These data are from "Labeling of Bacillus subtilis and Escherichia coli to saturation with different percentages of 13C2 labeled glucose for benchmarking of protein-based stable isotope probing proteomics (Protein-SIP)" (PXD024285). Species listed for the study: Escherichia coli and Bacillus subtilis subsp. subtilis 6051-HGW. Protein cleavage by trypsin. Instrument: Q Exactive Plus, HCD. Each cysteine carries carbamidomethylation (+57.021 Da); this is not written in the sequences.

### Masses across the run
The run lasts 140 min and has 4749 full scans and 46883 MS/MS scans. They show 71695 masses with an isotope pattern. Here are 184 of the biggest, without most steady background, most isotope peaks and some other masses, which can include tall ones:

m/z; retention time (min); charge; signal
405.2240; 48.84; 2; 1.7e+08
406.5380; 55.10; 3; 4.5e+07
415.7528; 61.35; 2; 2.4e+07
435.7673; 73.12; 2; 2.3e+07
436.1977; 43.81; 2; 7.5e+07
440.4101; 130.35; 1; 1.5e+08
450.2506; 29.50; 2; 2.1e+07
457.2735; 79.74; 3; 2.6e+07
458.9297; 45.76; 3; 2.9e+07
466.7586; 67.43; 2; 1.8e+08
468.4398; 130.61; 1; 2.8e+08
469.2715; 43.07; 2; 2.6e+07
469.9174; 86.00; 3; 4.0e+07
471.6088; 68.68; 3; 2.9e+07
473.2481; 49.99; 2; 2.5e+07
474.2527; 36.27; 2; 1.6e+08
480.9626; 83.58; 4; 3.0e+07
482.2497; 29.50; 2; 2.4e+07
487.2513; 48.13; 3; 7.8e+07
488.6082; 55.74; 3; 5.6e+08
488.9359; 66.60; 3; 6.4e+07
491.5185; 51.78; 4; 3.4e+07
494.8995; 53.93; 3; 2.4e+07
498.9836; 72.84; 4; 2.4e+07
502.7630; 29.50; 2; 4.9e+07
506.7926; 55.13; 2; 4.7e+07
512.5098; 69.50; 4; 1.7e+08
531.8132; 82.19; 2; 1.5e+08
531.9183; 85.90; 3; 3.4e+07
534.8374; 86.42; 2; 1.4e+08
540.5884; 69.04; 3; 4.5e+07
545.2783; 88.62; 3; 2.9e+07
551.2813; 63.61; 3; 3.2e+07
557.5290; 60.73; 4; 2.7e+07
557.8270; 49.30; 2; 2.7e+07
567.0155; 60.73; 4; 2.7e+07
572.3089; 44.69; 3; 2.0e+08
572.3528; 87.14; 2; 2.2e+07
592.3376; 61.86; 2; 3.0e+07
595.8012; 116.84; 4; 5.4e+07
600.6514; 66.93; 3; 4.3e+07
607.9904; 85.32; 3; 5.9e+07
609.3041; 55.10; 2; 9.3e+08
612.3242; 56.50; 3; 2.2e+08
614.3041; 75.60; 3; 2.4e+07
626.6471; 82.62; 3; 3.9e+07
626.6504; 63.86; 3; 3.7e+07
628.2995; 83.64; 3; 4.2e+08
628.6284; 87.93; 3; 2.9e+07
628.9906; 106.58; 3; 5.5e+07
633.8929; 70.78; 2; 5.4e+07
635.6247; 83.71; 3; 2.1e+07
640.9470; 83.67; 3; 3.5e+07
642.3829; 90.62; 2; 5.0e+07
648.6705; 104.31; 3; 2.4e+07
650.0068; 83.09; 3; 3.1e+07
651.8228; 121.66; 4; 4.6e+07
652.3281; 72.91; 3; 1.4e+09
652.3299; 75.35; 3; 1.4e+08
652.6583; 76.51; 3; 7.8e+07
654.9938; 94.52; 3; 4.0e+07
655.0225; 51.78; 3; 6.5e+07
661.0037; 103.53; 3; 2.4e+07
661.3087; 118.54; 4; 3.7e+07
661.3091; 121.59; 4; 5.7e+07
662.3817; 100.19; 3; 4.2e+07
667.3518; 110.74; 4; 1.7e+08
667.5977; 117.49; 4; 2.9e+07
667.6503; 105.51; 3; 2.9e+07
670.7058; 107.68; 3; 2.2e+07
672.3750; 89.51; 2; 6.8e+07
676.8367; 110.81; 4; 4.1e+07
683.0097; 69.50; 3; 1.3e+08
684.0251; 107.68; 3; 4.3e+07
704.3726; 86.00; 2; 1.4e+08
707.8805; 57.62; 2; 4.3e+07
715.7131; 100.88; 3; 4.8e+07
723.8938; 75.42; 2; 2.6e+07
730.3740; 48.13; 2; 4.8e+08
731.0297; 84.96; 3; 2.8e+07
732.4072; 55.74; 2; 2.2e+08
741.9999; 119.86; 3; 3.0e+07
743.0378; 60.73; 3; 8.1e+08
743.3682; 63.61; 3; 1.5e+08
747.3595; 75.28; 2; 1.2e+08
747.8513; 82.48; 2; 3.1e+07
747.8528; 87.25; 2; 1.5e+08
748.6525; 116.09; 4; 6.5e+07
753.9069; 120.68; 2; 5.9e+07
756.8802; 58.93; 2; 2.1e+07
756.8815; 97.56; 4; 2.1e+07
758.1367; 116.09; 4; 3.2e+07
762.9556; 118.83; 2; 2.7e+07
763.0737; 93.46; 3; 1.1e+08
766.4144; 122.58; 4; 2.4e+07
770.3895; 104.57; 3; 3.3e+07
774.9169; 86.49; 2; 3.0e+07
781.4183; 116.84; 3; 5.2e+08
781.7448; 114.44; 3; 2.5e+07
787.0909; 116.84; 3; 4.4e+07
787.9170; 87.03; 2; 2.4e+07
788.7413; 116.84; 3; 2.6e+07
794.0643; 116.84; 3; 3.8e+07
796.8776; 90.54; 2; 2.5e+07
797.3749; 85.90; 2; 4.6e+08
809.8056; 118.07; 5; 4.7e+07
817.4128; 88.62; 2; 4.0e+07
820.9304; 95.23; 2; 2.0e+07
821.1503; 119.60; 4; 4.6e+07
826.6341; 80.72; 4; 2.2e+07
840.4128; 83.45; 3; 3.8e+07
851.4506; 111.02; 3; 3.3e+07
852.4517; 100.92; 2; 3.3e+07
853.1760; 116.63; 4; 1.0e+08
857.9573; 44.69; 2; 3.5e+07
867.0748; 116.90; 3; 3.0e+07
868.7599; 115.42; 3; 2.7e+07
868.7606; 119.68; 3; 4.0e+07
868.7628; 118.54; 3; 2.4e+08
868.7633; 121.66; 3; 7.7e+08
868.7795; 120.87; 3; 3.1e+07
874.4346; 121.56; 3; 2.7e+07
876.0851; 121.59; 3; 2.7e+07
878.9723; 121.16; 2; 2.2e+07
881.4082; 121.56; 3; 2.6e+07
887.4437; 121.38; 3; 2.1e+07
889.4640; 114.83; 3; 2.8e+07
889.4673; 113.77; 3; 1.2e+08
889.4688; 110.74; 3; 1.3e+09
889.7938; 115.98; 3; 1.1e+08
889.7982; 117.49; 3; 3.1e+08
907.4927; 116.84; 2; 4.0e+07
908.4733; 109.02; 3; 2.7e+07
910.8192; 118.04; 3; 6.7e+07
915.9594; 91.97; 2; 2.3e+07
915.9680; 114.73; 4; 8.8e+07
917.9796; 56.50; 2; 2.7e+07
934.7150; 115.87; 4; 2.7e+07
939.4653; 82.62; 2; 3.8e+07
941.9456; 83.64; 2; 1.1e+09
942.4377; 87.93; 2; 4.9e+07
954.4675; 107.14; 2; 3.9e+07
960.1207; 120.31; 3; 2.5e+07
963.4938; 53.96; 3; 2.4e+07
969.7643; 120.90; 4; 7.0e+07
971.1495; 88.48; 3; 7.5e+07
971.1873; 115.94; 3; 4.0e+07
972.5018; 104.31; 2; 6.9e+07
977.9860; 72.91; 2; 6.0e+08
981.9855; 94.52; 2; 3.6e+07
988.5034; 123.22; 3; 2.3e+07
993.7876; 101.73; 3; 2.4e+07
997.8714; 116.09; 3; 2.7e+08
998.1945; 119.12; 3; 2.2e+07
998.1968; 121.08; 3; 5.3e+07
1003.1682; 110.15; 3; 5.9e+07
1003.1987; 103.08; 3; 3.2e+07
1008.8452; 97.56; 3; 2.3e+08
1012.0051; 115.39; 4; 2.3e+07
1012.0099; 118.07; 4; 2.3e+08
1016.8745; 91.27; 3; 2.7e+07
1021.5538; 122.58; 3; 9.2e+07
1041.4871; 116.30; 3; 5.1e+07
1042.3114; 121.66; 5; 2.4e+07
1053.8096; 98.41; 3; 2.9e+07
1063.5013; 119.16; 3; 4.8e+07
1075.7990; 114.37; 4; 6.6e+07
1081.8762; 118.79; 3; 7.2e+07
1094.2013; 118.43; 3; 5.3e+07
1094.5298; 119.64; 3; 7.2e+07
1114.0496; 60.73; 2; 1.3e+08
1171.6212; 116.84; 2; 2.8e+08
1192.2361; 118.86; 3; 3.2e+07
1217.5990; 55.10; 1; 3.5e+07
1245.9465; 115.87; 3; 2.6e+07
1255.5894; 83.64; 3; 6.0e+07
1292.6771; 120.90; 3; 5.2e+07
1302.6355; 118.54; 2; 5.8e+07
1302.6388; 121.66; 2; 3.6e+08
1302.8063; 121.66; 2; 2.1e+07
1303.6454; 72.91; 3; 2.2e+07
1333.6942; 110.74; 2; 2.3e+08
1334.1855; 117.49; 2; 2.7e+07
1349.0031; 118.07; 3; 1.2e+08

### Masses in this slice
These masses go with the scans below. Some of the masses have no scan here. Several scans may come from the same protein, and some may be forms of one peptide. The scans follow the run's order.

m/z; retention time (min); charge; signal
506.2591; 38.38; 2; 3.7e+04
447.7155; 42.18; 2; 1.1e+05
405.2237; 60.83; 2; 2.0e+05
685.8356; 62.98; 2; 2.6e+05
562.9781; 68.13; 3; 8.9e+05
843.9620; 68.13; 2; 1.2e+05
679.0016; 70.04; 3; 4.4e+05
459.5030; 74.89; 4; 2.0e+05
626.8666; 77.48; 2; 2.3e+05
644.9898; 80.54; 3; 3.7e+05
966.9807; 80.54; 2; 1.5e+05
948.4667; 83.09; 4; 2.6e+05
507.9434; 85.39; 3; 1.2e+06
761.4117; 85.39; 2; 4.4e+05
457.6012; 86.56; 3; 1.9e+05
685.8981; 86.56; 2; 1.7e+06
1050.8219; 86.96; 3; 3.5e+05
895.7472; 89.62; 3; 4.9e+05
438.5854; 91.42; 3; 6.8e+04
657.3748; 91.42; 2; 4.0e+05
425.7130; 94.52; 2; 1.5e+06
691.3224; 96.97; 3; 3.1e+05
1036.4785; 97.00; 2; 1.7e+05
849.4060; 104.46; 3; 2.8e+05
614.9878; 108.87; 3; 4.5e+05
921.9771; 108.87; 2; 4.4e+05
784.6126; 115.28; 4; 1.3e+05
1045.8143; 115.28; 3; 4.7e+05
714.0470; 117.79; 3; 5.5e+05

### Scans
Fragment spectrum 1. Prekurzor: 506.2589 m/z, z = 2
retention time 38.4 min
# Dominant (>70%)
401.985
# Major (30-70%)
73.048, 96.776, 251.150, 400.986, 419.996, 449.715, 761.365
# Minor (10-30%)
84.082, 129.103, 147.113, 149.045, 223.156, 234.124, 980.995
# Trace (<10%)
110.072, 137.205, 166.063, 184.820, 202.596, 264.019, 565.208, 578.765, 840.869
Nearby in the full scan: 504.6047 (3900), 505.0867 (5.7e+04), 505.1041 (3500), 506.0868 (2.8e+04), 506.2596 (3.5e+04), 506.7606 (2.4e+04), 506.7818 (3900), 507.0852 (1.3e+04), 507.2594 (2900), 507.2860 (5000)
Peptide candidates:
1. LHLEEDAGK | leaning, 80%
Protein: Aspartyl/glutamyl-tRNA(Asn/Gln) amidotransferase subunit B (gatB, O30509), if the peptide is right
Assignments: [(147.113, "y1+ +K"), (761.365, "y7+"), (449.715, "y8++ +H"), (251.150, "b2+ +LH"), (129.103, "y1-H2O+"), (223.156, "a2+"), (84.082, "K-NH3 immonium"), (110.072, "H immonium")]

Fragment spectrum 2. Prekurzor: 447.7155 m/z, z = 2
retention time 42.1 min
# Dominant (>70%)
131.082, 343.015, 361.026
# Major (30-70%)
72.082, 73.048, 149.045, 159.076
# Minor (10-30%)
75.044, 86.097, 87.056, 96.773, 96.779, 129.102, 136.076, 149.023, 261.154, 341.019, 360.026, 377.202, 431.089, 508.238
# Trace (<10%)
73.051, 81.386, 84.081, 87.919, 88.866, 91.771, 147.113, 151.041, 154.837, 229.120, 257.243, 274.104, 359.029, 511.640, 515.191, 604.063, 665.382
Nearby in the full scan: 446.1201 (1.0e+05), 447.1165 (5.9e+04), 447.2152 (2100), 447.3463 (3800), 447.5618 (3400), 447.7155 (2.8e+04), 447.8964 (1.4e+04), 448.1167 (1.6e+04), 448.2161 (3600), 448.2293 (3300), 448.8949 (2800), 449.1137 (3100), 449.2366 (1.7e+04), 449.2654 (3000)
Peptide candidates:
1. SADLMTEK | confident, 98%
Protein: Large ribosomal subunit protein uL23 (rplW, P42924)
Assignments: [(147.113, "y1+ +K"), (377.202, "y3+ +TE"), (508.238, "y4+ +M"), (159.076, "b2+ +SA"), (274.104, "b3+ +D"), (129.102, "y1-H2O+"), (131.082, "a2+"), (84.081, "K-NH3 immonium"), (86.097, "L/I immonium")]

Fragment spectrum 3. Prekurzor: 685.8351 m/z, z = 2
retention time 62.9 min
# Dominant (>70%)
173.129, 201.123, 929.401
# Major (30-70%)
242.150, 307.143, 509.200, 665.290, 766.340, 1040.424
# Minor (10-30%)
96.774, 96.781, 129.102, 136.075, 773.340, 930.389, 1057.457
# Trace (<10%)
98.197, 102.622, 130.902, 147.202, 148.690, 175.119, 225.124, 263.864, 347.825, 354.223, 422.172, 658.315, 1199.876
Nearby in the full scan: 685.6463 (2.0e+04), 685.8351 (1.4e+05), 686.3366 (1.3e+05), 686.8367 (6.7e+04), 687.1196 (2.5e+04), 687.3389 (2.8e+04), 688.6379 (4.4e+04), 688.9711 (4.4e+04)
Peptide candidates:
1. SIIQYTGVSDCK | confident, 99%
Protein: Aspartyl/glutamyl-tRNA(Asn/Gln) amidotransferase subunit B (gatB, O30509)
Assignments: [(307.143, "y2+ +CK"), (422.172, "y3+ +D"), (509.200, "y4+ +S"), (665.290, "y6+ +GV"), (766.340, "y7+ +T"), (929.401, "y8+ +Y"), (1057.457, "y9+ +Q"), (201.123, "b2+ +SI"), (129.102, "y1-H2O+"), (1040.424, "y9-NH3+"), (173.129, "a2+"), (242.150, "IQ internal"), (136.075, "Y immonium")]

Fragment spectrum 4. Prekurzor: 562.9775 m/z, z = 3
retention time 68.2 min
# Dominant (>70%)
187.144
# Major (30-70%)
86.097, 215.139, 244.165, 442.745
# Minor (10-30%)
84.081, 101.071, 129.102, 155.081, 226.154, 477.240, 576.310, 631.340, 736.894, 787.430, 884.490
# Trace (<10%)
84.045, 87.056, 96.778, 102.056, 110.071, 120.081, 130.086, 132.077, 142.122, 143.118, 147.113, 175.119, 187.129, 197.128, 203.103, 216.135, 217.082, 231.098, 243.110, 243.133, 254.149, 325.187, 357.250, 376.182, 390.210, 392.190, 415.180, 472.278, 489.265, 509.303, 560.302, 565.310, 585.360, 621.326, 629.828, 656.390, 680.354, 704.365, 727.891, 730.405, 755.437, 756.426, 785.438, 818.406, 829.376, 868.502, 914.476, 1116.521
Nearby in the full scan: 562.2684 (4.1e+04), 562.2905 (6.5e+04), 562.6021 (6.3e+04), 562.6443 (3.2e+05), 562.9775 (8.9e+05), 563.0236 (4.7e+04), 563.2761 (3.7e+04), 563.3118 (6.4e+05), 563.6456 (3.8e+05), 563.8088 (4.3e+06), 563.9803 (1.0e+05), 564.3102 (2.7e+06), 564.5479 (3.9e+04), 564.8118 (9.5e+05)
Peptide candidates:
1. TLLTESKEEAIDLPK | confident, 99%
Protein: Phosphoglucomutase (pgcA, P18159)
Assignments: [(147.113, "y1+ +K"), (244.165, "y2+ +P"), (357.250, "y3+ +L"), (472.278, "y4+ +D"), (585.360, "y5+ +I"), (656.390, "y6+ +A"), (785.438, "y7+ +E"), (914.476, "y8+ +E"), (565.310, "y10++ +SK"), (629.828, "y11++ +E"), (680.354, "y12++ +T"), (736.894, "y13++ +L"), (215.139, "b2+ +TL"), (129.102, "y1-H2O+"), (130.086, "y1-NH3+"), (226.154, "y2-H2O+"), (727.891, "y13-H2O++"), (197.128, "b2-H2O+"), (755.437, "b7-H2O+"), (442.745, "b8-H2O++"), (187.144, "a2+"), (203.103, "TE-CO internal"), (216.135, "SK internal"), (217.082, "ES internal"), (231.098, "TE internal"), (84.045, "E-H2O immonium"), (84.081, "K-NH3 immonium"), (86.097, "L/I immonium"), (102.056, "E immonium")]
Further peaks fit a co-eluting peptide: ELPGVAALNDK, charge 2, m/z 563.81; its peaks: b2+ 243.133, y3+ 376.182, y4+ 489.265, y5+ 560.302, y6+ 631.340, y7+ 730.405, y8+ 787.430

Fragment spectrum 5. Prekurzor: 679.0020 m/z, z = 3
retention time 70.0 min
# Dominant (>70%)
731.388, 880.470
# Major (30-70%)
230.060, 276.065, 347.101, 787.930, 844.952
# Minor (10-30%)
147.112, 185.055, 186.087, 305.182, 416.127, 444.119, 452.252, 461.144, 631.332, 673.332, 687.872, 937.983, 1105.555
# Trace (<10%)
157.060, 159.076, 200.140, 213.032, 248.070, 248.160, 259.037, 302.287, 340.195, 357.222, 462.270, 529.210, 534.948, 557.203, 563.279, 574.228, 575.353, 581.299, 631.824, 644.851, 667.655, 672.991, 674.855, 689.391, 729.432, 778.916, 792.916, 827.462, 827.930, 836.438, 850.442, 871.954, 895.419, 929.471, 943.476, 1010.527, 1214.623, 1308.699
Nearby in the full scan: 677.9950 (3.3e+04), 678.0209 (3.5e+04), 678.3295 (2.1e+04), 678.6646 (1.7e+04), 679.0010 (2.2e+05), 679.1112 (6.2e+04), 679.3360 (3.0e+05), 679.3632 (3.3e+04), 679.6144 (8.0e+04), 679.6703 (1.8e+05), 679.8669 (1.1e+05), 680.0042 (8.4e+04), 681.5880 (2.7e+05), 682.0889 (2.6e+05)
Peptide candidates:
1. CDANISLRPIGQEEFGTK | confident, 99%
Protein: Aspartyl/glutamyl-tRNA(Asn/Gln) amidotransferase subunit B (gatB, O30509)
Assignments: [(147.112, "y1+ +K"), (248.160, "y2+ +T"), (305.182, "y3+ +G"), (452.252, "y4+ +F"), (581.299, "y5+ +E"), (895.419, "y8+ +GQE"), (1105.555, "y10+ +PI"), (631.332, "y11++ +R"), (687.872, "y12++ +L"), (731.388, "y13++ +S"), (787.930, "y14++ +I"), (844.952, "y15++ +N"), (880.470, "y16++ +A"), (937.983, "y17++ +D"), (276.065, "b2+ +CD"), (347.101, "b3+ +A"), (461.144, "b4+ +N"), (574.228, "b5+ +I"), (563.279, "y5-H2O+"), (778.916, "y14-H2O++"), (836.438, "y15-NH3++"), (871.954, "y16-NH3++"), (929.471, "y17-NH3++"), (444.119, "b4-NH3+"), (557.203, "b5-NH3+"), (248.070, "a2+"), (672.991, "prec-H2O+++"), (673.332, "prec-NH3+++"), (159.076, "GT internal"), (186.087, "AN internal"), (357.222, "SLR internal")]

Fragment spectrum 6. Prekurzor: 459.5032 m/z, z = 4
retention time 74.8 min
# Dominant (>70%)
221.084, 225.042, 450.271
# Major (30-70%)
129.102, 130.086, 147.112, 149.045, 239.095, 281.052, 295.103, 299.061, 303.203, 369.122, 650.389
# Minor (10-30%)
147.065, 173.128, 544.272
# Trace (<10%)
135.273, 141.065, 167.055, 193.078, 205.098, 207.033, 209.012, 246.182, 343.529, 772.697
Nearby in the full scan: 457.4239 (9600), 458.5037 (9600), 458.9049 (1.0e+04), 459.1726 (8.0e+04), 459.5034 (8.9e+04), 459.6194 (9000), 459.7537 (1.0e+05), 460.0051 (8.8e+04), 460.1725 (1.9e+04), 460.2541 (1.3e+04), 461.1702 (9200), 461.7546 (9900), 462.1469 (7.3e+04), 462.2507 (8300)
Peptide candidates:
1. ANKTEVKDAVESIFGVK | fairly confident, 90%
Protein: Large ribosomal subunit protein uL23 (rplW, P42924)
Assignments: [(147.112, "y1+ +K"), (246.182, "y2+ +V"), (303.203, "y3+ +G"), (450.271, "y4+ +F"), (650.389, "y6+ +SI"), (544.272, "b5+"), (129.102, "y1-H2O+"), (130.086, "y1-NH3+")]

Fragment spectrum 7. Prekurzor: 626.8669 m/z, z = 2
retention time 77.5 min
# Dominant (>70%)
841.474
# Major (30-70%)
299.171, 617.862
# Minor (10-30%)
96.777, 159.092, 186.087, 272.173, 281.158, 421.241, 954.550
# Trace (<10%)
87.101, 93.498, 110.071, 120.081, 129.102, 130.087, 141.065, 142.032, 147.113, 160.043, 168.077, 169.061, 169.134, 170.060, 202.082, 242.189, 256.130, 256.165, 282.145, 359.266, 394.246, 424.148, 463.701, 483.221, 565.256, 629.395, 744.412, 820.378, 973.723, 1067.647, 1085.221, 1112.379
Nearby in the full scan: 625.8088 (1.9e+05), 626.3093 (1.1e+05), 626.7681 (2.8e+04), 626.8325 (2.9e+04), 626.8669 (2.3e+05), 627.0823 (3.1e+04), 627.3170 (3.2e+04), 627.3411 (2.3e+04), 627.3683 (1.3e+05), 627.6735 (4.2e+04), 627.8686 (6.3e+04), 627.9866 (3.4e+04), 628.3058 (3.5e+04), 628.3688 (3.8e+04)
Peptide candidates:
1. QGILPDNGVVLK | confident, 99%
Protein: Phosphoglucomutase (pgcA, P18159)
Assignments: [(147.113, "y1+ +K"), (359.266, "y3+ +VL"), (629.395, "y6+ +NGV"), (744.412, "y7+ +D"), (841.474, "y8+ +P"), (421.241, "y8++"), (954.550, "y9+ +L"), (1067.647, "y10+ +I"), (186.087, "b2+ +QG"), (299.171, "b3+ +I"), (129.102, "y1-H2O+"), (130.087, "y1-NH3+"), (168.077, "b2-H2O+"), (169.061, "b2-NH3+"), (281.158, "b3-H2O+"), (282.145, "b3-NH3+"), (394.246, "b4-H2O+"), (617.862, "prec-H2O++"), (256.165, "GVV internal"), (483.221, "PDNGV internal")]

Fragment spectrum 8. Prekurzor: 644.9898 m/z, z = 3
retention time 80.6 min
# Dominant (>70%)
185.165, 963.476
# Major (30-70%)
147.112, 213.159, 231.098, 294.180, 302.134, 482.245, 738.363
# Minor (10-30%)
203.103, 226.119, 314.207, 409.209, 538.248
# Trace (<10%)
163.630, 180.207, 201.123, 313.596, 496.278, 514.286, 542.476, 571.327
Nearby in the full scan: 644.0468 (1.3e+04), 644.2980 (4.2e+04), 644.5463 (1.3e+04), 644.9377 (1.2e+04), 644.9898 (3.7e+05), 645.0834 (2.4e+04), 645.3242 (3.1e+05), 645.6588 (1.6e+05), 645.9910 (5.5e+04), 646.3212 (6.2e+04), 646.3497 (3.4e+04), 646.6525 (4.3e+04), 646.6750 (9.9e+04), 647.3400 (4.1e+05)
Peptide candidates:
1. LVTEALDNNPQSIEDFK | confident, 99%
Protein: Aspartyl/glutamyl-tRNA(Asn/Gln) amidotransferase subunit B (gatB, O30509)
Assignments: [(147.112, "y1+ +K"), (294.180, "y2+ +F"), (409.209, "y3+ +D"), (538.248, "y4+ +E"), (738.363, "y6+ +SI"), (963.476, "y8+ +PQ"), (482.245, "y8++"), (213.159, "b2+ +LV"), (314.207, "b3+ +T"), (514.286, "b5+ +EA"), (496.278, "b5-H2O+"), (185.165, "a2+"), (201.123, "VT internal"), (203.103, "TE-CO internal"), (226.119, "PQ internal"), (231.098, "TE internal"), (302.134, "TEA internal")]

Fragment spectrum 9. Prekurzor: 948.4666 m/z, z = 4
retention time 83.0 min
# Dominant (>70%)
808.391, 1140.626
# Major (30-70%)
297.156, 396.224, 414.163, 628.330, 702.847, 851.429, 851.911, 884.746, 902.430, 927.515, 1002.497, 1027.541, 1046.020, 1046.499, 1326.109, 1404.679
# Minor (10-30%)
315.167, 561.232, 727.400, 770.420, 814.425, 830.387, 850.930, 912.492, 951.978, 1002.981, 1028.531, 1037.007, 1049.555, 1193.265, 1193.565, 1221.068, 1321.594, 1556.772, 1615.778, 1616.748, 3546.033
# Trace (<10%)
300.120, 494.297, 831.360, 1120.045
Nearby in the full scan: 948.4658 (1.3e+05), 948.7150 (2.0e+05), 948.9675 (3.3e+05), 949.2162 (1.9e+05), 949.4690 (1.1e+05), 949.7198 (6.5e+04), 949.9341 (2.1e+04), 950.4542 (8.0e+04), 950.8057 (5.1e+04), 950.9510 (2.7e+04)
Peptide candidates:
1. NVTVVKEQELPDSNFSTVTSPNPEEHAAFEYAIK | fairly confident, 90%
Protein: Phosphoglucomutase (pgcA, P18159)
Assignments: [(494.297, "y4+"), (770.420, "y6+ +FE"), (912.492, "y8+ +AA"), (1049.555, "y9+ +H"), (1404.679, "y12+ +PEE"), (702.847, "y12++"), (1615.778, "y14+ +PN"), (808.391, "y14++"), (851.911, "y15++ +S"), (902.430, "y16++ +T"), (951.978, "y17++ +V"), (1002.497, "y18++ +T"), (1046.020, "y19++ +S"), (1326.109, "y24++"), (1193.265, "y32+++"), (315.167, "b3+ +NVT"), (1027.541, "b9+"), (1140.626, "b10+ +L"), (850.930, "b15++"), (1037.007, "y19-H2O++"), (297.156, "b3-H2O+"), (396.224, "b4-H2O+"), (300.120, "PDS internal"), (414.163, "PDSN internal"), (561.232, "PDSNF internal")]

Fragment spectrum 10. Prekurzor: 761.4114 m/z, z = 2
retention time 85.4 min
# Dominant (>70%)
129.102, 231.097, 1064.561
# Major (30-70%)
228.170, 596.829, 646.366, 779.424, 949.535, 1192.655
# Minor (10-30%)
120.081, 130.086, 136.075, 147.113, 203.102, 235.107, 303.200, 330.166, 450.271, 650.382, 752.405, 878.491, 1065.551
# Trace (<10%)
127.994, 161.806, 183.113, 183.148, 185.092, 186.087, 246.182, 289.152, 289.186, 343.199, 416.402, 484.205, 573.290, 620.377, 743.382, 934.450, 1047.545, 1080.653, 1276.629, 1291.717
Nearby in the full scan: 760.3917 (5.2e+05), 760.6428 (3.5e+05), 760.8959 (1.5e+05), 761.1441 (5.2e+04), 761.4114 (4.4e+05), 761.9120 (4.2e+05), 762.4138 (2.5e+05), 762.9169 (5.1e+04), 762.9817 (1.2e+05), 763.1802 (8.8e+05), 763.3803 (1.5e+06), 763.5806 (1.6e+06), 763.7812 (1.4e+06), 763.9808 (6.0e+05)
Compared with scan 6, this peptide measures about 313.18 Da lighter. Shared peaks include that scan's y1+, y2+, y3+, y4+ and y6+. Shifted by that mass: scan 6's b5+ to 231.097 (b2+ here).
Peptide candidates:
1. TEVKDAVESIFGVK | confident, 99%
Protein: Large ribosomal subunit protein uL23 (rplW, P42924)
Assignments: [(147.113, "y1+ +K"), (246.182, "y2+ +V"), (303.200, "y3+ +G"), (450.271, "y4+ +F"), (650.382, "y6+ +SI"), (779.424, "y7+ +E"), (878.491, "y8+ +V"), (949.535, "y9+ +A"), (1064.561, "y10+ +D"), (1192.655, "y11+ +K"), (596.829, "y11++"), (1291.717, "y12+ +V"), (646.366, "y12++"), (231.097, "b2+ +TE"), (330.166, "b3+ +V"), (573.290, "b5+ +KD"), (743.382, "b7+ +AV"), (1276.629, "b12+"), (129.102, "y1-H2O+"), (130.086, "y1-NH3+"), (228.170, "y2-H2O+"), (1047.545, "y10-NH3+"), (203.102, "a2+"), (752.405, "prec-H2O++"), (343.199, "VKD internal"), (120.081, "F immonium")]

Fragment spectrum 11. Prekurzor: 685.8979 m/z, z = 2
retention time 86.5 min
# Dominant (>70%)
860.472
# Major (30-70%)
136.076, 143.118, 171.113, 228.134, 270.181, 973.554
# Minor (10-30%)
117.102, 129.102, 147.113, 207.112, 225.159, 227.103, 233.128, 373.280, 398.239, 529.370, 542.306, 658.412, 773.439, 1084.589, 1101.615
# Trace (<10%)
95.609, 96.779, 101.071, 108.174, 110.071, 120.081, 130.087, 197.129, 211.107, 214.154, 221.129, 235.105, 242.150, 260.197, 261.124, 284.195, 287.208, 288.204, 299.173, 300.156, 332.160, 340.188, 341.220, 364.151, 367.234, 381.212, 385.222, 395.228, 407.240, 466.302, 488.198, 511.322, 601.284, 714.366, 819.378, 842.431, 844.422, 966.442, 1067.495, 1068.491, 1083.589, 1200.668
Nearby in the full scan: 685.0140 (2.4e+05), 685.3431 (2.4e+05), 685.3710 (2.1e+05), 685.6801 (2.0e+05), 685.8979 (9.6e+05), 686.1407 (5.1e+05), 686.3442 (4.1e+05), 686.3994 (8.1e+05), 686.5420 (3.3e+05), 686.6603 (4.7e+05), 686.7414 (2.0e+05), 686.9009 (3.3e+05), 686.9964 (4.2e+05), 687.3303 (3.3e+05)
Peptide candidates:
1. GLVQISDEGVLLK | confident, 99%
Protein: Aspartyl/glutamyl-tRNA(Asn/Gln) amidotransferase subunit B (gatB, O30509)
Assignments: [(147.113, "y1+ +K"), (260.197, "y2+ +L"), (373.280, "y3+ +L"), (529.370, "y5+ +GV"), (658.412, "y6+ +E"), (773.439, "y7+ +D"), (860.472, "y8+ +S"), (973.554, "y9+ +I"), (1101.615, "y10+ +Q"), (171.113, "b2+ +GL"), (270.181, "b3+ +V"), (398.239, "b4+ +Q"), (511.322, "b5+ +I"), (842.431, "b8+ +SDE"), (129.102, "y1-H2O+"), (130.087, "y1-NH3+"), (1084.589, "y10-NH3+"), (542.306, "y10-H2O++"), (381.212, "b4-NH3+"), (143.118, "a2+"), (214.154, "QI-CO internal"), (228.134, "VQ internal"), (242.150, "QI internal"), (341.220, "LVQ internal"), (101.071, "Q immonium")]

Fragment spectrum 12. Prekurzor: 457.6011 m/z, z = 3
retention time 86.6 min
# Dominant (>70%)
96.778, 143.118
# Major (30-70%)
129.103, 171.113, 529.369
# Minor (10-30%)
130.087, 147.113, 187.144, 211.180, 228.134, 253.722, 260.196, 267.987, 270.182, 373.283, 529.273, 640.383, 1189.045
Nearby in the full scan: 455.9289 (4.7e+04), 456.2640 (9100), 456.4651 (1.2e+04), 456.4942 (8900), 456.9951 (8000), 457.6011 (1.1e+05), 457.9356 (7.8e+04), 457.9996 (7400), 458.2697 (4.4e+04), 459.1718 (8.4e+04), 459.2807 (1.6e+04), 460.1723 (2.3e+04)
Same neutral mass as scan 11, at another charge and at about the same time. Recurring here: that scan's b2+, b3+, y1+, y2+, y3+ and y5+.
Peptide candidates:
1. GLVQISDEGVLLK | confident, 99%
Protein: Aspartyl/glutamyl-tRNA(Asn/Gln) amidotransferase subunit B (gatB, O30509)
Assignments: [(147.113, "y1+ +K"), (260.196, "y2+ +L"), (373.283, "y3+ +L"), (187.144, "y3++"), (529.369, "y5+ +GV"), (171.113, "b2+ +GL"), (270.182, "b3+ +V"), (129.103, "y1-H2O+"), (130.087, "y1-NH3+"), (143.118, "a2+"), (228.134, "VQ internal")]

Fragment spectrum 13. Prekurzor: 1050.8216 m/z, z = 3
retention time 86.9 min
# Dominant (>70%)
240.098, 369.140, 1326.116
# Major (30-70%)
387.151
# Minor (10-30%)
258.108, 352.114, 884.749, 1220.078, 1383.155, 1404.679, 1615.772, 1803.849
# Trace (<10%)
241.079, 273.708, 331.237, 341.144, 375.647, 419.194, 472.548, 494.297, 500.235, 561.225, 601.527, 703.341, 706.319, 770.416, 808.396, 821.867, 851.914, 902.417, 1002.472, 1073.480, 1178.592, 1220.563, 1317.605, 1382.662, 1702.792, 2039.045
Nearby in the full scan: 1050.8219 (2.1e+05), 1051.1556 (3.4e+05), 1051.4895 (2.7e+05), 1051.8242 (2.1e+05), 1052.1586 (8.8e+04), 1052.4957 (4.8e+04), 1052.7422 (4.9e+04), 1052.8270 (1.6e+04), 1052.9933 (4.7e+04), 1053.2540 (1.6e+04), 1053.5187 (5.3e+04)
Compared with scan 9, the neutral mass is about 640.39 Da lighter. Shared peaks include that scan's y4+, y6+, y12+, y14+, y14++, y15++, y16++ and y24++. Moved by the same mass: scan 9's b9+ to 387.151 (b3+ here), b10+ to 500.235 (b4+ here).
Peptide candidates:
1. EQELPDSNFSTVTSPNPEEHAAFEYAIK | fairly confident, 90%
Protein: Phosphoglucomutase (pgcA, P18159)
Assignments: [(331.237, "y3+ +AIK"), (494.297, "y4+ +Y"), (770.416, "y6+ +FE"), (1178.592, "y10+"), (1404.679, "y12+ +PE"), (1615.772, "y14+ +PN"), (808.396, "y14++"), (1702.792, "y15+ +S"), (851.914, "y15++"), (1803.849, "y16+ +T"), (902.417, "y16++"), (1002.472, "y18++ +TV"), (1220.078, "y22++"), (1326.116, "y24++ +PD"), (1382.662, "y25++ +L"), (258.108, "b2+ +EQ"), (387.151, "b3+ +E"), (500.235, "b4+ +L"), (1317.605, "y24-NH3++"), (240.098, "b2-H2O+"), (241.079, "b2-NH3+"), (369.140, "b3-H2O+"), (341.144, "NPE internal"), (419.194, "AAFE internal"), (1383.155, "y25++ M+1")]

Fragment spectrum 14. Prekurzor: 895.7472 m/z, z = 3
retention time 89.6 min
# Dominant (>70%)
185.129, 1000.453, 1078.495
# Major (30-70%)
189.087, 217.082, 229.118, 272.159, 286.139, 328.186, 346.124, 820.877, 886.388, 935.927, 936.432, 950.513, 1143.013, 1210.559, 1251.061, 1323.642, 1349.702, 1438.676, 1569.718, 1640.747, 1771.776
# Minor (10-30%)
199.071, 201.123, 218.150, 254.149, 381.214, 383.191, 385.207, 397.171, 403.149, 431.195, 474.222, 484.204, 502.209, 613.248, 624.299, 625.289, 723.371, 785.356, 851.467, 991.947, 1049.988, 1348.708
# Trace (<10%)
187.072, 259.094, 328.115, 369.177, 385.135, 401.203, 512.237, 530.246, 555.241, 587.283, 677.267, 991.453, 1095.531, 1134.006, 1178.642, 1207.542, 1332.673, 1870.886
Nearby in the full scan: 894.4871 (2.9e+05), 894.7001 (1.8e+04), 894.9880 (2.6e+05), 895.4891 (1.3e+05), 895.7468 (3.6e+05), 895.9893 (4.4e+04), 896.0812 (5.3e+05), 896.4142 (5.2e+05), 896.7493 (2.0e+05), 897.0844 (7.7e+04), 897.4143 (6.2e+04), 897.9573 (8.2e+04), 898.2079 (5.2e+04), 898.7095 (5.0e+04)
Peptide candidates:
1. ALSEEGVEVMAMDIDEDKVNEYAK | confident, 99%
Protein: Ktr system potassium uptake protein C (ktrC, P39760)
Assignments: [(218.150, "y2+ +AK"), (381.214, "y3+ +Y"), (624.299, "y5+ +NE"), (723.371, "y6+ +V"), (851.467, "y7+ +K"), (1095.531, "y9+ +ED"), (1210.559, "y10+ +D"), (1323.642, "y11+ +I"), (1438.676, "y12+ +D"), (1569.718, "y13+ +M"), (785.356, "y13++"), (1640.747, "y14+ +A"), (820.877, "y14++"), (1771.776, "y15+ +M"), (886.388, "y15++"), (935.927, "y16++ +V"), (1000.453, "y17++ +E"), (1049.988, "y18++ +V"), (1078.495, "y19++ +G"), (1143.013, "y20++ +E"), (1207.542, "y21++ +E"), (1251.061, "y22++ +S"), (185.129, "b2+ +AL"), (272.159, "b3+ +S"), (401.203, "b4+ +E"), (530.246, "b5+ +E"), (201.123, "y2-NH3+"), (991.453, "y17-H2O++"), (991.947, "y17-NH3++"), (1134.006, "y20-H2O++"), (254.149, "b3-H2O+"), (383.191, "b4-H2O+"), (512.237, "b5-H2O+"), (187.072, "EG internal"), (189.087, "SE-CO internal"), (199.071, "SE-H2O internal"), (217.082, "SE internal"), (229.118, "VE internal"), (259.094, "EE internal"), (286.139, "EGV internal"), (328.115, "SEE-H2O internal"), (328.186, "VEV internal"), (346.124, "SEE internal"), (385.207, "GVEV internal"), (403.149, "SEEG internal"), (431.195, "EVMA internal"), (936.432, "y16++ M+1")]

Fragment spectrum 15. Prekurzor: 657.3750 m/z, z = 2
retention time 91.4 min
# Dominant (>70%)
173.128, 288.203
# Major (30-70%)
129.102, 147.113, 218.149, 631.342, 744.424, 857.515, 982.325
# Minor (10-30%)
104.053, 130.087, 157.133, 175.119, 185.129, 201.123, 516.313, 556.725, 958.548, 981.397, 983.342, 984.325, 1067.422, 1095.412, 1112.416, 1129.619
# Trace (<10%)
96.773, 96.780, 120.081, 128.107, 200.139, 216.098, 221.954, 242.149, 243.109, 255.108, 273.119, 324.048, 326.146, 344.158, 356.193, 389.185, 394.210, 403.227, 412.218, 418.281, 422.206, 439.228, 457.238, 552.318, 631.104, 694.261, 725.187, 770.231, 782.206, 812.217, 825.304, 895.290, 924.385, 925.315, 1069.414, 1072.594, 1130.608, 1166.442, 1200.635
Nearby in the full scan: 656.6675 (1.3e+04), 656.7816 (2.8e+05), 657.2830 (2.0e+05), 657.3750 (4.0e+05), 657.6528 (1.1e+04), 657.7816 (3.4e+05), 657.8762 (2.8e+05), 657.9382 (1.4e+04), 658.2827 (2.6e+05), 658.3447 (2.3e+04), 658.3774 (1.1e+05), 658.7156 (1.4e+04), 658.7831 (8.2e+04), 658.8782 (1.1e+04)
Peptide candidates:
1. LAGNTLLDLDIR | confident, 99%
Protein: Ktr system potassium uptake protein C (ktrC, P39760)
Assignments: [(175.119, "y1+ +R"), (288.203, "y2+ +I"), (403.227, "y3+ +D"), (516.313, "y4+ +L"), (631.342, "y5+ +D"), (744.424, "y6+ +L"), (857.515, "y7+ +L"), (958.548, "y8+ +T"), (1072.594, "y9+ +N"), (1129.619, "y10+ +G"), (1200.635, "y11+ +A"), (185.129, "b2+ +LA"), (242.149, "b3+ +G"), (356.193, "b4+ +N"), (457.238, "b5+ +T"), (439.228, "b5-H2O+"), (552.318, "b6-H2O+"), (157.133, "a2+"), (243.109, "AGN internal"), (255.108, "GNT-H2O internal"), (273.119, "GNT internal"), (344.158, "AGNT internal")]

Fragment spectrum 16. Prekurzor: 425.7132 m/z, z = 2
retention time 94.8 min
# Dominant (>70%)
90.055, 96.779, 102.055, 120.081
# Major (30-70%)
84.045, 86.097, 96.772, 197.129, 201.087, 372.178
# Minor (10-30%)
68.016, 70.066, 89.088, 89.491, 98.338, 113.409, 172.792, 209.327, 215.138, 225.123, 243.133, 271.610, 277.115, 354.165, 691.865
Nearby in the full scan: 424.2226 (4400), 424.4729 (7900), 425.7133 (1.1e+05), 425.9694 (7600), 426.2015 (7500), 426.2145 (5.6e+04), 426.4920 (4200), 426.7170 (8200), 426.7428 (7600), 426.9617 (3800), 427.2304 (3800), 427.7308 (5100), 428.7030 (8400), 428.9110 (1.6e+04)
Peptide candidates:
1. EIEIFEA | leaning, 75%
Protein: Large ribosomal subunit protein uL23 (rplW, P42924), if the peptide is right
Assignments: [(90.055, "y1+ +A"), (243.133, "b2+ +EI"), (372.178, "b3+ +E"), (201.087, "y2-H2O+"), (225.123, "b2-H2O+"), (354.165, "b3-H2O+"), (102.055, "a1+"), (215.138, "a2+"), (84.045, "E-H2O immonium"), (86.097, "L/I immonium"), (120.081, "F immonium")]

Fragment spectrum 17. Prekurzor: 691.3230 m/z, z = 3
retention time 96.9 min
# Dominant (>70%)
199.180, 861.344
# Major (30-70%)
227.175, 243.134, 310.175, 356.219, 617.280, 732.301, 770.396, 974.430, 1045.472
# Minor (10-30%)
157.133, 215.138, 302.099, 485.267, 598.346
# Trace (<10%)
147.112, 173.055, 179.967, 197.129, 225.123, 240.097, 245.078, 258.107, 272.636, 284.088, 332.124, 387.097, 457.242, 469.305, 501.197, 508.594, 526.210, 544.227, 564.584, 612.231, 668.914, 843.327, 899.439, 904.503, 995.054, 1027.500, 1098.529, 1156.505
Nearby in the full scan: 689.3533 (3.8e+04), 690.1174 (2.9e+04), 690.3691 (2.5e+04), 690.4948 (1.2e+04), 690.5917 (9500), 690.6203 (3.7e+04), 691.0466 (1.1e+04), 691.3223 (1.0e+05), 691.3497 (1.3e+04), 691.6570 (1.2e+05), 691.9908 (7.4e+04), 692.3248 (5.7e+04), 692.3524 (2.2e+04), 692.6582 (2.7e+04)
Peptide candidates:
1. LIELEGDEQALEDCFYK | confident, 99%
Protein: Phosphoglucomutase (pgcA, P18159)
Assignments: [(147.112, "y1+ +K"), (310.175, "y2+ +Y"), (457.242, "y3+ +F"), (617.280, "y4+ +C"), (732.301, "y5+ +D"), (861.344, "y6+ +E"), (974.430, "y7+ +L"), (1045.472, "y8+ +A"), (227.175, "b2+ +LI"), (356.219, "b3+ +E"), (469.305, "b4+ +L"), (598.346, "b5+ +E"), (770.396, "b7+ +GD"), (899.439, "b8+ +E"), (1027.500, "b9+ +Q"), (1098.529, "b10+ +A"), (843.327, "y6-H2O+"), (1156.505, "y9-NH3+"), (199.180, "a2+"), (173.055, "GD internal"), (215.138, "IE-CO internal"), (225.123, "IE-H2O internal"), (240.097, "EQ-H2O internal"), (243.134, "IE internal"), (245.078, "DE internal"), (258.107, "EQ internal"), (284.088, "EGD-H2O internal"), (302.099, "EGD internal")]

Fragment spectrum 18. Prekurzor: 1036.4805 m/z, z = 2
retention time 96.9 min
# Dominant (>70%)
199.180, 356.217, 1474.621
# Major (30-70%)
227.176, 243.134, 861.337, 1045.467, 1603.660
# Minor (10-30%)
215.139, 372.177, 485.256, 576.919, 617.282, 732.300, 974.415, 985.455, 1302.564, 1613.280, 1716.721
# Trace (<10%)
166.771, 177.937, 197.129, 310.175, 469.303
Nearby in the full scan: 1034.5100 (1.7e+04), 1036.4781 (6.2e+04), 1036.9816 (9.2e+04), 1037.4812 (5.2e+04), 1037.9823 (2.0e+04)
Same neutral mass as scan 17, at another charge and at about the same time. Shared peaks include that scan's b3+, b4+, y2+, y4+, y5+, y6+, y7+ and y8+.
Peptide candidates:
1. LIELEGDEQALEDCFYK | confident, 99%
Protein: Phosphoglucomutase (pgcA, P18159)
Assignments: [(310.175, "y2+ +YK"), (617.282, "y4+ +CF"), (732.300, "y5+ +D"), (861.337, "y6+ +E"), (974.415, "y7+ +L"), (1045.467, "y8+ +A"), (1302.564, "y10+ +EQ"), (1474.621, "y12+ +GD"), (1603.660, "y13+ +E"), (1716.721, "y14+ +L"), (227.176, "b2+ +LI"), (356.217, "b3+ +E"), (469.303, "b4+ +L"), (199.180, "a2+"), (215.139, "IE-CO internal"), (243.134, "IE internal"), (372.177, "ELE internal")]

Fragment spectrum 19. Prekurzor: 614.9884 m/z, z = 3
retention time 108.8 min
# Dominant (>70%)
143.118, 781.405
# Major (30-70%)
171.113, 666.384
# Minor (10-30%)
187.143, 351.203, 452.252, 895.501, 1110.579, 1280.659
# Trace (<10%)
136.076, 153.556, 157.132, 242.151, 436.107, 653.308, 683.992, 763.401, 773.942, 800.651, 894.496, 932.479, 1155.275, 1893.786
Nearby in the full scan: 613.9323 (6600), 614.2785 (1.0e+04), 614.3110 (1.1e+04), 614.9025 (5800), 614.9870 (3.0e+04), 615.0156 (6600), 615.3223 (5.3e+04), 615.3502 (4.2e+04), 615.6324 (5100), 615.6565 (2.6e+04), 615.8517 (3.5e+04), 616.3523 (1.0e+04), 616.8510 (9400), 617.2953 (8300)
Peptide candidates:
1. AVASSFGLDTIDTLTGFK | confident, 99%
Protein: Phosphoglucomutase (pgcA, P18159)
Assignments: [(351.203, "y3+ +GFK"), (452.252, "y4+ +T"), (666.384, "y6+ +TL"), (781.405, "y7+ +D"), (894.496, "y8+ +I"), (1110.579, "y10+ +DT"), (171.113, "b2+ +AV"), (242.151, "b3+ +A"), (763.401, "y7-H2O+"), (143.118, "a2+")]

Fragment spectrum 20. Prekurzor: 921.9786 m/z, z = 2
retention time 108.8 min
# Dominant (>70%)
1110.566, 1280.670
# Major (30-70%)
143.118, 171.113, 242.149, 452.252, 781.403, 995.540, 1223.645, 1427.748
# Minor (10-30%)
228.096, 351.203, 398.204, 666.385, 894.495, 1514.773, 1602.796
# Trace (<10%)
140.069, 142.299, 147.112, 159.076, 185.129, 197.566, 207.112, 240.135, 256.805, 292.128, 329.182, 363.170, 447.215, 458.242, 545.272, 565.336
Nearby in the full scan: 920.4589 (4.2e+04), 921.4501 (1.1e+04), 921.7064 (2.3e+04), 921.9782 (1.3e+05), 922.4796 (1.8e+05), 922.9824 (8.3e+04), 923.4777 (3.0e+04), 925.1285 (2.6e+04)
Same neutral mass as scan 19, in a different charge state and at about the same time. The peaks in common include scan 19's b2+, b3+, y3+, y4+, y6+, y7+, y8+ and y10+.
Peptide candidates:
1. AVASSFGLDTIDTLTGFK | confident, 99%
Protein: Phosphoglucomutase (pgcA, P18159)
Assignments: [(147.112, "y1+ +K"), (351.203, "y3+ +GF"), (452.252, "y4+ +T"), (565.336, "y5+ +L"), (666.385, "y6+ +T"), (781.403, "y7+ +D"), (894.495, "y8+ +I"), (995.540, "y9+ +T"), (1110.566, "y10+ +D"), (1223.645, "y11+ +L"), (1280.670, "y12+ +G"), (1427.748, "y13+ +F"), (1514.773, "y14+ +S"), (171.113, "b2+ +AV"), (242.149, "b3+ +A"), (329.182, "b4+ +S"), (398.204, "b5-H2O+"), (545.272, "b6-H2O+"), (143.118, "a2+"), (159.076, "AS internal"), (292.128, "SFG internal")]

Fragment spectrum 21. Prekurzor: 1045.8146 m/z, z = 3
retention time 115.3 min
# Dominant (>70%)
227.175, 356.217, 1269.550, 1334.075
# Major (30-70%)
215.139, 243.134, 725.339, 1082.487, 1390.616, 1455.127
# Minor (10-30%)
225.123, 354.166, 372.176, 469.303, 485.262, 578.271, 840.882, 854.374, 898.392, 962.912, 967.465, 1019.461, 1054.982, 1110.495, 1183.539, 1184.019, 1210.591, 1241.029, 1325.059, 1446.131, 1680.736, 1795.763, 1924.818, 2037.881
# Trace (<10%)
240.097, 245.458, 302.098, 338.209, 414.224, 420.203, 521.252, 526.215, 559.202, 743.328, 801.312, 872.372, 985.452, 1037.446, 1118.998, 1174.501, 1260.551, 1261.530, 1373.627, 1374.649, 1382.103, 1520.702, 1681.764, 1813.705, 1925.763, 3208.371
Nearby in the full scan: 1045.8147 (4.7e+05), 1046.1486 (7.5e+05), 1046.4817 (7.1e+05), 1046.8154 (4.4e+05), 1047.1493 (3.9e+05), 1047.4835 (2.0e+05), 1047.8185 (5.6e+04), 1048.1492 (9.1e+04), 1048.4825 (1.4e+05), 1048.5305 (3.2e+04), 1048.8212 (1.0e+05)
Against scan 17, this peptide measures about 1063.47 Da heavier. Shared peaks include scan 17's b2+, b3+ and b4+. Shifted by that mass: scan 17's y1+ to 1210.591 (y11+ here), y2+ to 1373.627 (y12+ here), y3+ to 1520.702 (y13+ here), y4+ to 1680.736 (y14+ here), y5+ to 1795.763 (y15+ here).
Peptide candidates:
1. LIELEGDEQALEDCFYKDLEFGTGGMR | confident, 99%
Protein: Phosphoglucomutase (pgcA, P18159)
Assignments: [(420.203, "y4+"), (521.252, "y5+ +T"), (578.271, "y6+ +G"), (725.339, "y7+ +F"), (854.374, "y8+ +E"), (967.465, "y9+ +L"), (1082.487, "y10+ +D"), (1210.591, "y11+ +K"), (1373.627, "y12+ +Y"), (1520.702, "y13+ +F"), (1680.736, "y14+ +C"), (840.882, "y14++"), (1795.763, "y15+ +D"), (898.392, "y15++"), (1924.818, "y16+ +E"), (962.912, "y16++"), (2037.881, "y17+ +L"), (1019.461, "y17++"), (1054.982, "y18++ +A"), (1118.998, "y19++ +Q"), (1183.539, "y20++ +E"), (1241.029, "y21++ +D"), (1269.550, "y22++ +G"), (1334.075, "y23++ +E"), (1390.616, "y24++ +L"), (1455.127, "y25++ +E"), (227.175, "b2+ +LI"), (356.217, "b3+ +E"), (469.303, "b4+ +L"), (354.166, "y7-H2O++"), (1110.495, "y19-NH3++"), (1174.501, "y20-H2O++"), (1260.551, "y22-H2O++"), (1325.059, "y23-H2O++"), (1382.103, "y24-NH3++"), (1446.131, "y25-H2O++"), (338.209, "b3-H2O+"), (215.139, "IE-CO internal"), (225.123, "IE-H2O internal"), (243.134, "IE internal"), (302.098, "EGD internal"), (372.176, "ELE internal"), (485.262, "IELE internal")]

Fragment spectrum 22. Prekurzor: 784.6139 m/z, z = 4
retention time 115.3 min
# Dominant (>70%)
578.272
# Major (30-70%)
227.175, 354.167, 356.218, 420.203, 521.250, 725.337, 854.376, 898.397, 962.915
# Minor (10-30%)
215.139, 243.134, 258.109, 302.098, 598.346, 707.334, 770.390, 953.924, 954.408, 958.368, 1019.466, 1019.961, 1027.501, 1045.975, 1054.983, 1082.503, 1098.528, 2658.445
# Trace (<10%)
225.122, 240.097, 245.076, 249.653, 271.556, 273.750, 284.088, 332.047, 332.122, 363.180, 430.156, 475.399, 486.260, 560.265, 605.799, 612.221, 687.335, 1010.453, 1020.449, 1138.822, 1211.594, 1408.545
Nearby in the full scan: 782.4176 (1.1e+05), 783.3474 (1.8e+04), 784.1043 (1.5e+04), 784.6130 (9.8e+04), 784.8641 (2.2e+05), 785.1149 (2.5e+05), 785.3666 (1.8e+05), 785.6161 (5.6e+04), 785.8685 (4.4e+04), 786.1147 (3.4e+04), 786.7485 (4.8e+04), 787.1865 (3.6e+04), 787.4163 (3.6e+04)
The same neutral mass as scan 21, at another charge and at about the same time. The peaks in common include scan 21's y6+, y7+, y8+, y10+, y15++, y16++, y17++ and y18++.
Peptide candidates:
1. LIELEGDEQALEDCFYKDLEFGTGGMR | confident, 99%
Protein: Phosphoglucomutase (pgcA, P18159)
Assignments: [(363.180, "y3+ +GMR"), (420.203, "y4+ +G"), (521.250, "y5+ +T"), (578.272, "y6+ +G"), (725.337, "y7+ +F"), (854.376, "y8+ +E"), (1082.503, "y10+ +DL"), (605.799, "y11++ +K"), (687.335, "y12++ +Y"), (898.397, "y15++ +DCF"), (962.915, "y16++ +E"), (1019.466, "y17++ +L"), (1054.983, "y18++ +A"), (227.175, "b2+ +LI"), (356.218, "b3+ +E"), (598.346, "b5+ +LE"), (770.390, "b7+ +GD"), (1027.501, "b9+ +EQ"), (1098.528, "b10+ +A"), (1211.594, "b11+ +L"), (560.265, "y6-H2O+"), (707.334, "y7-H2O+"), (354.167, "y7-H2O++"), (953.924, "y16-H2O++"), (954.408, "y16-NH3++"), (1045.975, "y18-H2O++"), (1010.453, "b9-NH3+"), (215.139, "IE-CO internal"), (225.122, "IE-H2O internal"), (240.097, "EQ-H2O internal"), (243.134, "IE internal"), (245.076, "DE internal"), (258.109, "EQ internal"), (284.088, "EGD-H2O internal"), (302.098, "EGD internal"), (430.156, "GDEQ internal")]

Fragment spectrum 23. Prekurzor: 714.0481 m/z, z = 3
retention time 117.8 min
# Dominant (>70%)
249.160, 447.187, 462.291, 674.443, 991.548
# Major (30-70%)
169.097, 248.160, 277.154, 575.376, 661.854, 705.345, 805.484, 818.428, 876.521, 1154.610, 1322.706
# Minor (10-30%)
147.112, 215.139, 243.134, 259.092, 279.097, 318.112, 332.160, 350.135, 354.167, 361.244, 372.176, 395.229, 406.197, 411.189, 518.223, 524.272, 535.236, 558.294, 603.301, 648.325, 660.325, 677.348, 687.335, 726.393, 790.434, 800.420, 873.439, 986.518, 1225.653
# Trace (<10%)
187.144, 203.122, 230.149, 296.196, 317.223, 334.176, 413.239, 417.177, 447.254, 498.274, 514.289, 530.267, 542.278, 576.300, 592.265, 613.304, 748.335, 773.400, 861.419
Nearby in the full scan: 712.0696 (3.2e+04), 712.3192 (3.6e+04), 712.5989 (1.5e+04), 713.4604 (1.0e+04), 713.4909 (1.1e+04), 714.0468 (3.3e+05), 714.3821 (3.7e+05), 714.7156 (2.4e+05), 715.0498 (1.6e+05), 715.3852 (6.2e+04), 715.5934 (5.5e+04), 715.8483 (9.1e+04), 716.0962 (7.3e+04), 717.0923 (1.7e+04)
Peptide candidates:
1. YIEELGLPAYDAMVLTLTK | confident, 99%
Protein: a variant or close relative of Aspartyl/glutamyl-tRNA(Asn/Gln) amidotransferase subunit B (gatB, O30509)
Assignments: [(147.112, "y1+ +K"), (248.160, "y2+ +T"), (361.244, "y3+ +L"), (462.291, "y4+ +T"), (575.376, "y5+ +L"), (674.443, "y6+ +V"), (805.484, "y7+ +M"), (876.521, "y8+ +A"), (991.548, "y9+ +D"), (1154.610, "y10+ +Y"), (1225.653, "y11+ +A"), (1322.706, "y12+ +P"), (661.854, "y12++"), (277.154, "b2+ +YI"), (406.197, "b3+ +E"), (535.236, "b4+ +E"), (648.325, "b5+ +L"), (705.345, "b6+ +G"), (818.428, "b7+ +L"), (986.518, "b9+ +PA"), (230.149, "y2-H2O+"), (687.335, "b6-H2O+"), (800.420, "b7-H2O+"), (249.160, "a2+"), (677.348, "a6+"), (790.434, "a7+"), (169.097, "PA internal"), (187.144, "LT-CO internal"), (215.139, "LT internal"), (243.134, "IE internal"), (259.092, "EE internal"), (279.097, "YD internal"), (318.112, "DAM internal"), (332.160, "PAY internal"), (350.135, "AYD internal"), (354.167, "IEE-H2O internal"), (372.176, "IEE internal"), (413.239, "ELGL internal"), (417.177, "DAMV internal"), (447.187, "PAYD internal"), (518.223, "PAYDA internal")]

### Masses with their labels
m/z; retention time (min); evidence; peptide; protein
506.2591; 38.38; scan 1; LHLEEDAGK (uncertain); gatB, if the peptide is right
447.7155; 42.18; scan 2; SADLMTEK; rplW
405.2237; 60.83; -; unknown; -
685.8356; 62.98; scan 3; SIIQYTGVSDCK; gatB
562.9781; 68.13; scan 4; TLLTESKEEAIDLPK; pgcA
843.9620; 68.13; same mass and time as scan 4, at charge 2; TLLTESKEEAIDLPK; pgcA
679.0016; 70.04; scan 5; CDANISLRPIGQEEFGTK; gatB
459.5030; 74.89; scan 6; ANKTEVKDAVESIFGVK; rplW
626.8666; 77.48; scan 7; QGILPDNGVVLK; pgcA
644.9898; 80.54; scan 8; LVTEALDNNPQSIEDFK; gatB
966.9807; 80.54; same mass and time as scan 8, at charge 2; LVTEALDNNPQSIEDFK; gatB
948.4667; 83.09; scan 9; NVTVVKEQELPDSNFSTVTSPNPEEHAAFEYAIK; pgcA
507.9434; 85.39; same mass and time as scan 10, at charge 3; TEVKDAVESIFGVK; rplW
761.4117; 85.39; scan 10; TEVKDAVESIFGVK; rplW
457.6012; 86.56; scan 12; GLVQISDEGVLLK; gatB
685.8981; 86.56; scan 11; GLVQISDEGVLLK; gatB
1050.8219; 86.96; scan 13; EQELPDSNFSTVTSPNPEEHAAFEYAIK; pgcA
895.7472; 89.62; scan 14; ALSEEGVEVMAMDIDEDKVNEYAK; ktrC
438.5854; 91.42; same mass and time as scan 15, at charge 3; LAGNTLLDLDIR; ktrC
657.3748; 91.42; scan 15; LAGNTLLDLDIR; ktrC
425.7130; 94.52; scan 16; EIEIFEA (uncertain); rplW, if the peptide is right
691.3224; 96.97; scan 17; LIELEGDEQALEDCFYK; pgcA
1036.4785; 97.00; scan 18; LIELEGDEQALEDCFYK; pgcA
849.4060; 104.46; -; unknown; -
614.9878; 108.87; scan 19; AVASSFGLDTIDTLTGFK; pgcA
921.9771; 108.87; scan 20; AVASSFGLDTIDTLTGFK; pgcA
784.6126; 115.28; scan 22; LIELEGDEQALEDCFYKDLEFGTGGMR; pgcA
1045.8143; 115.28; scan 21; LIELEGDEQALEDCFYKDLEFGTGGMR; pgcA
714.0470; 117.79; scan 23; YIEELGLPAYDAMVLTLTK; a variant or close relative of gatB

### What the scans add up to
- Scans 2, 6 and 10: 3 peptides of Large ribosomal subunit protein uL23 (rplW, P42924). These scans cover residues 17-24 and 34-50 of its 95 residues. Scan 16 may belong here too.
- Scans 3, 5, 8, 11, 12 and 23: 5 peptides of Aspartyl/glutamyl-tRNA(Asn/Gln) amidotransferase subunit B (gatB, O30509) or of its close relatives. Scan 1 may belong here too.
- Scans 4, 7, 9, 13, 17, 18, 19, 20, 21 and 22: 7 peptides of Phosphoglucomutase (pgcA, P18159). These scans cover residues 24-50, 256-289, 343-354, 364-381 and 504-518 of its 581 residues.
- Scans 14 and 15: 2 peptides of Ktr system potassium uptake protein C (ktrC, P39760). These scans cover residues 20-43 and 158-169 of its 221 residues.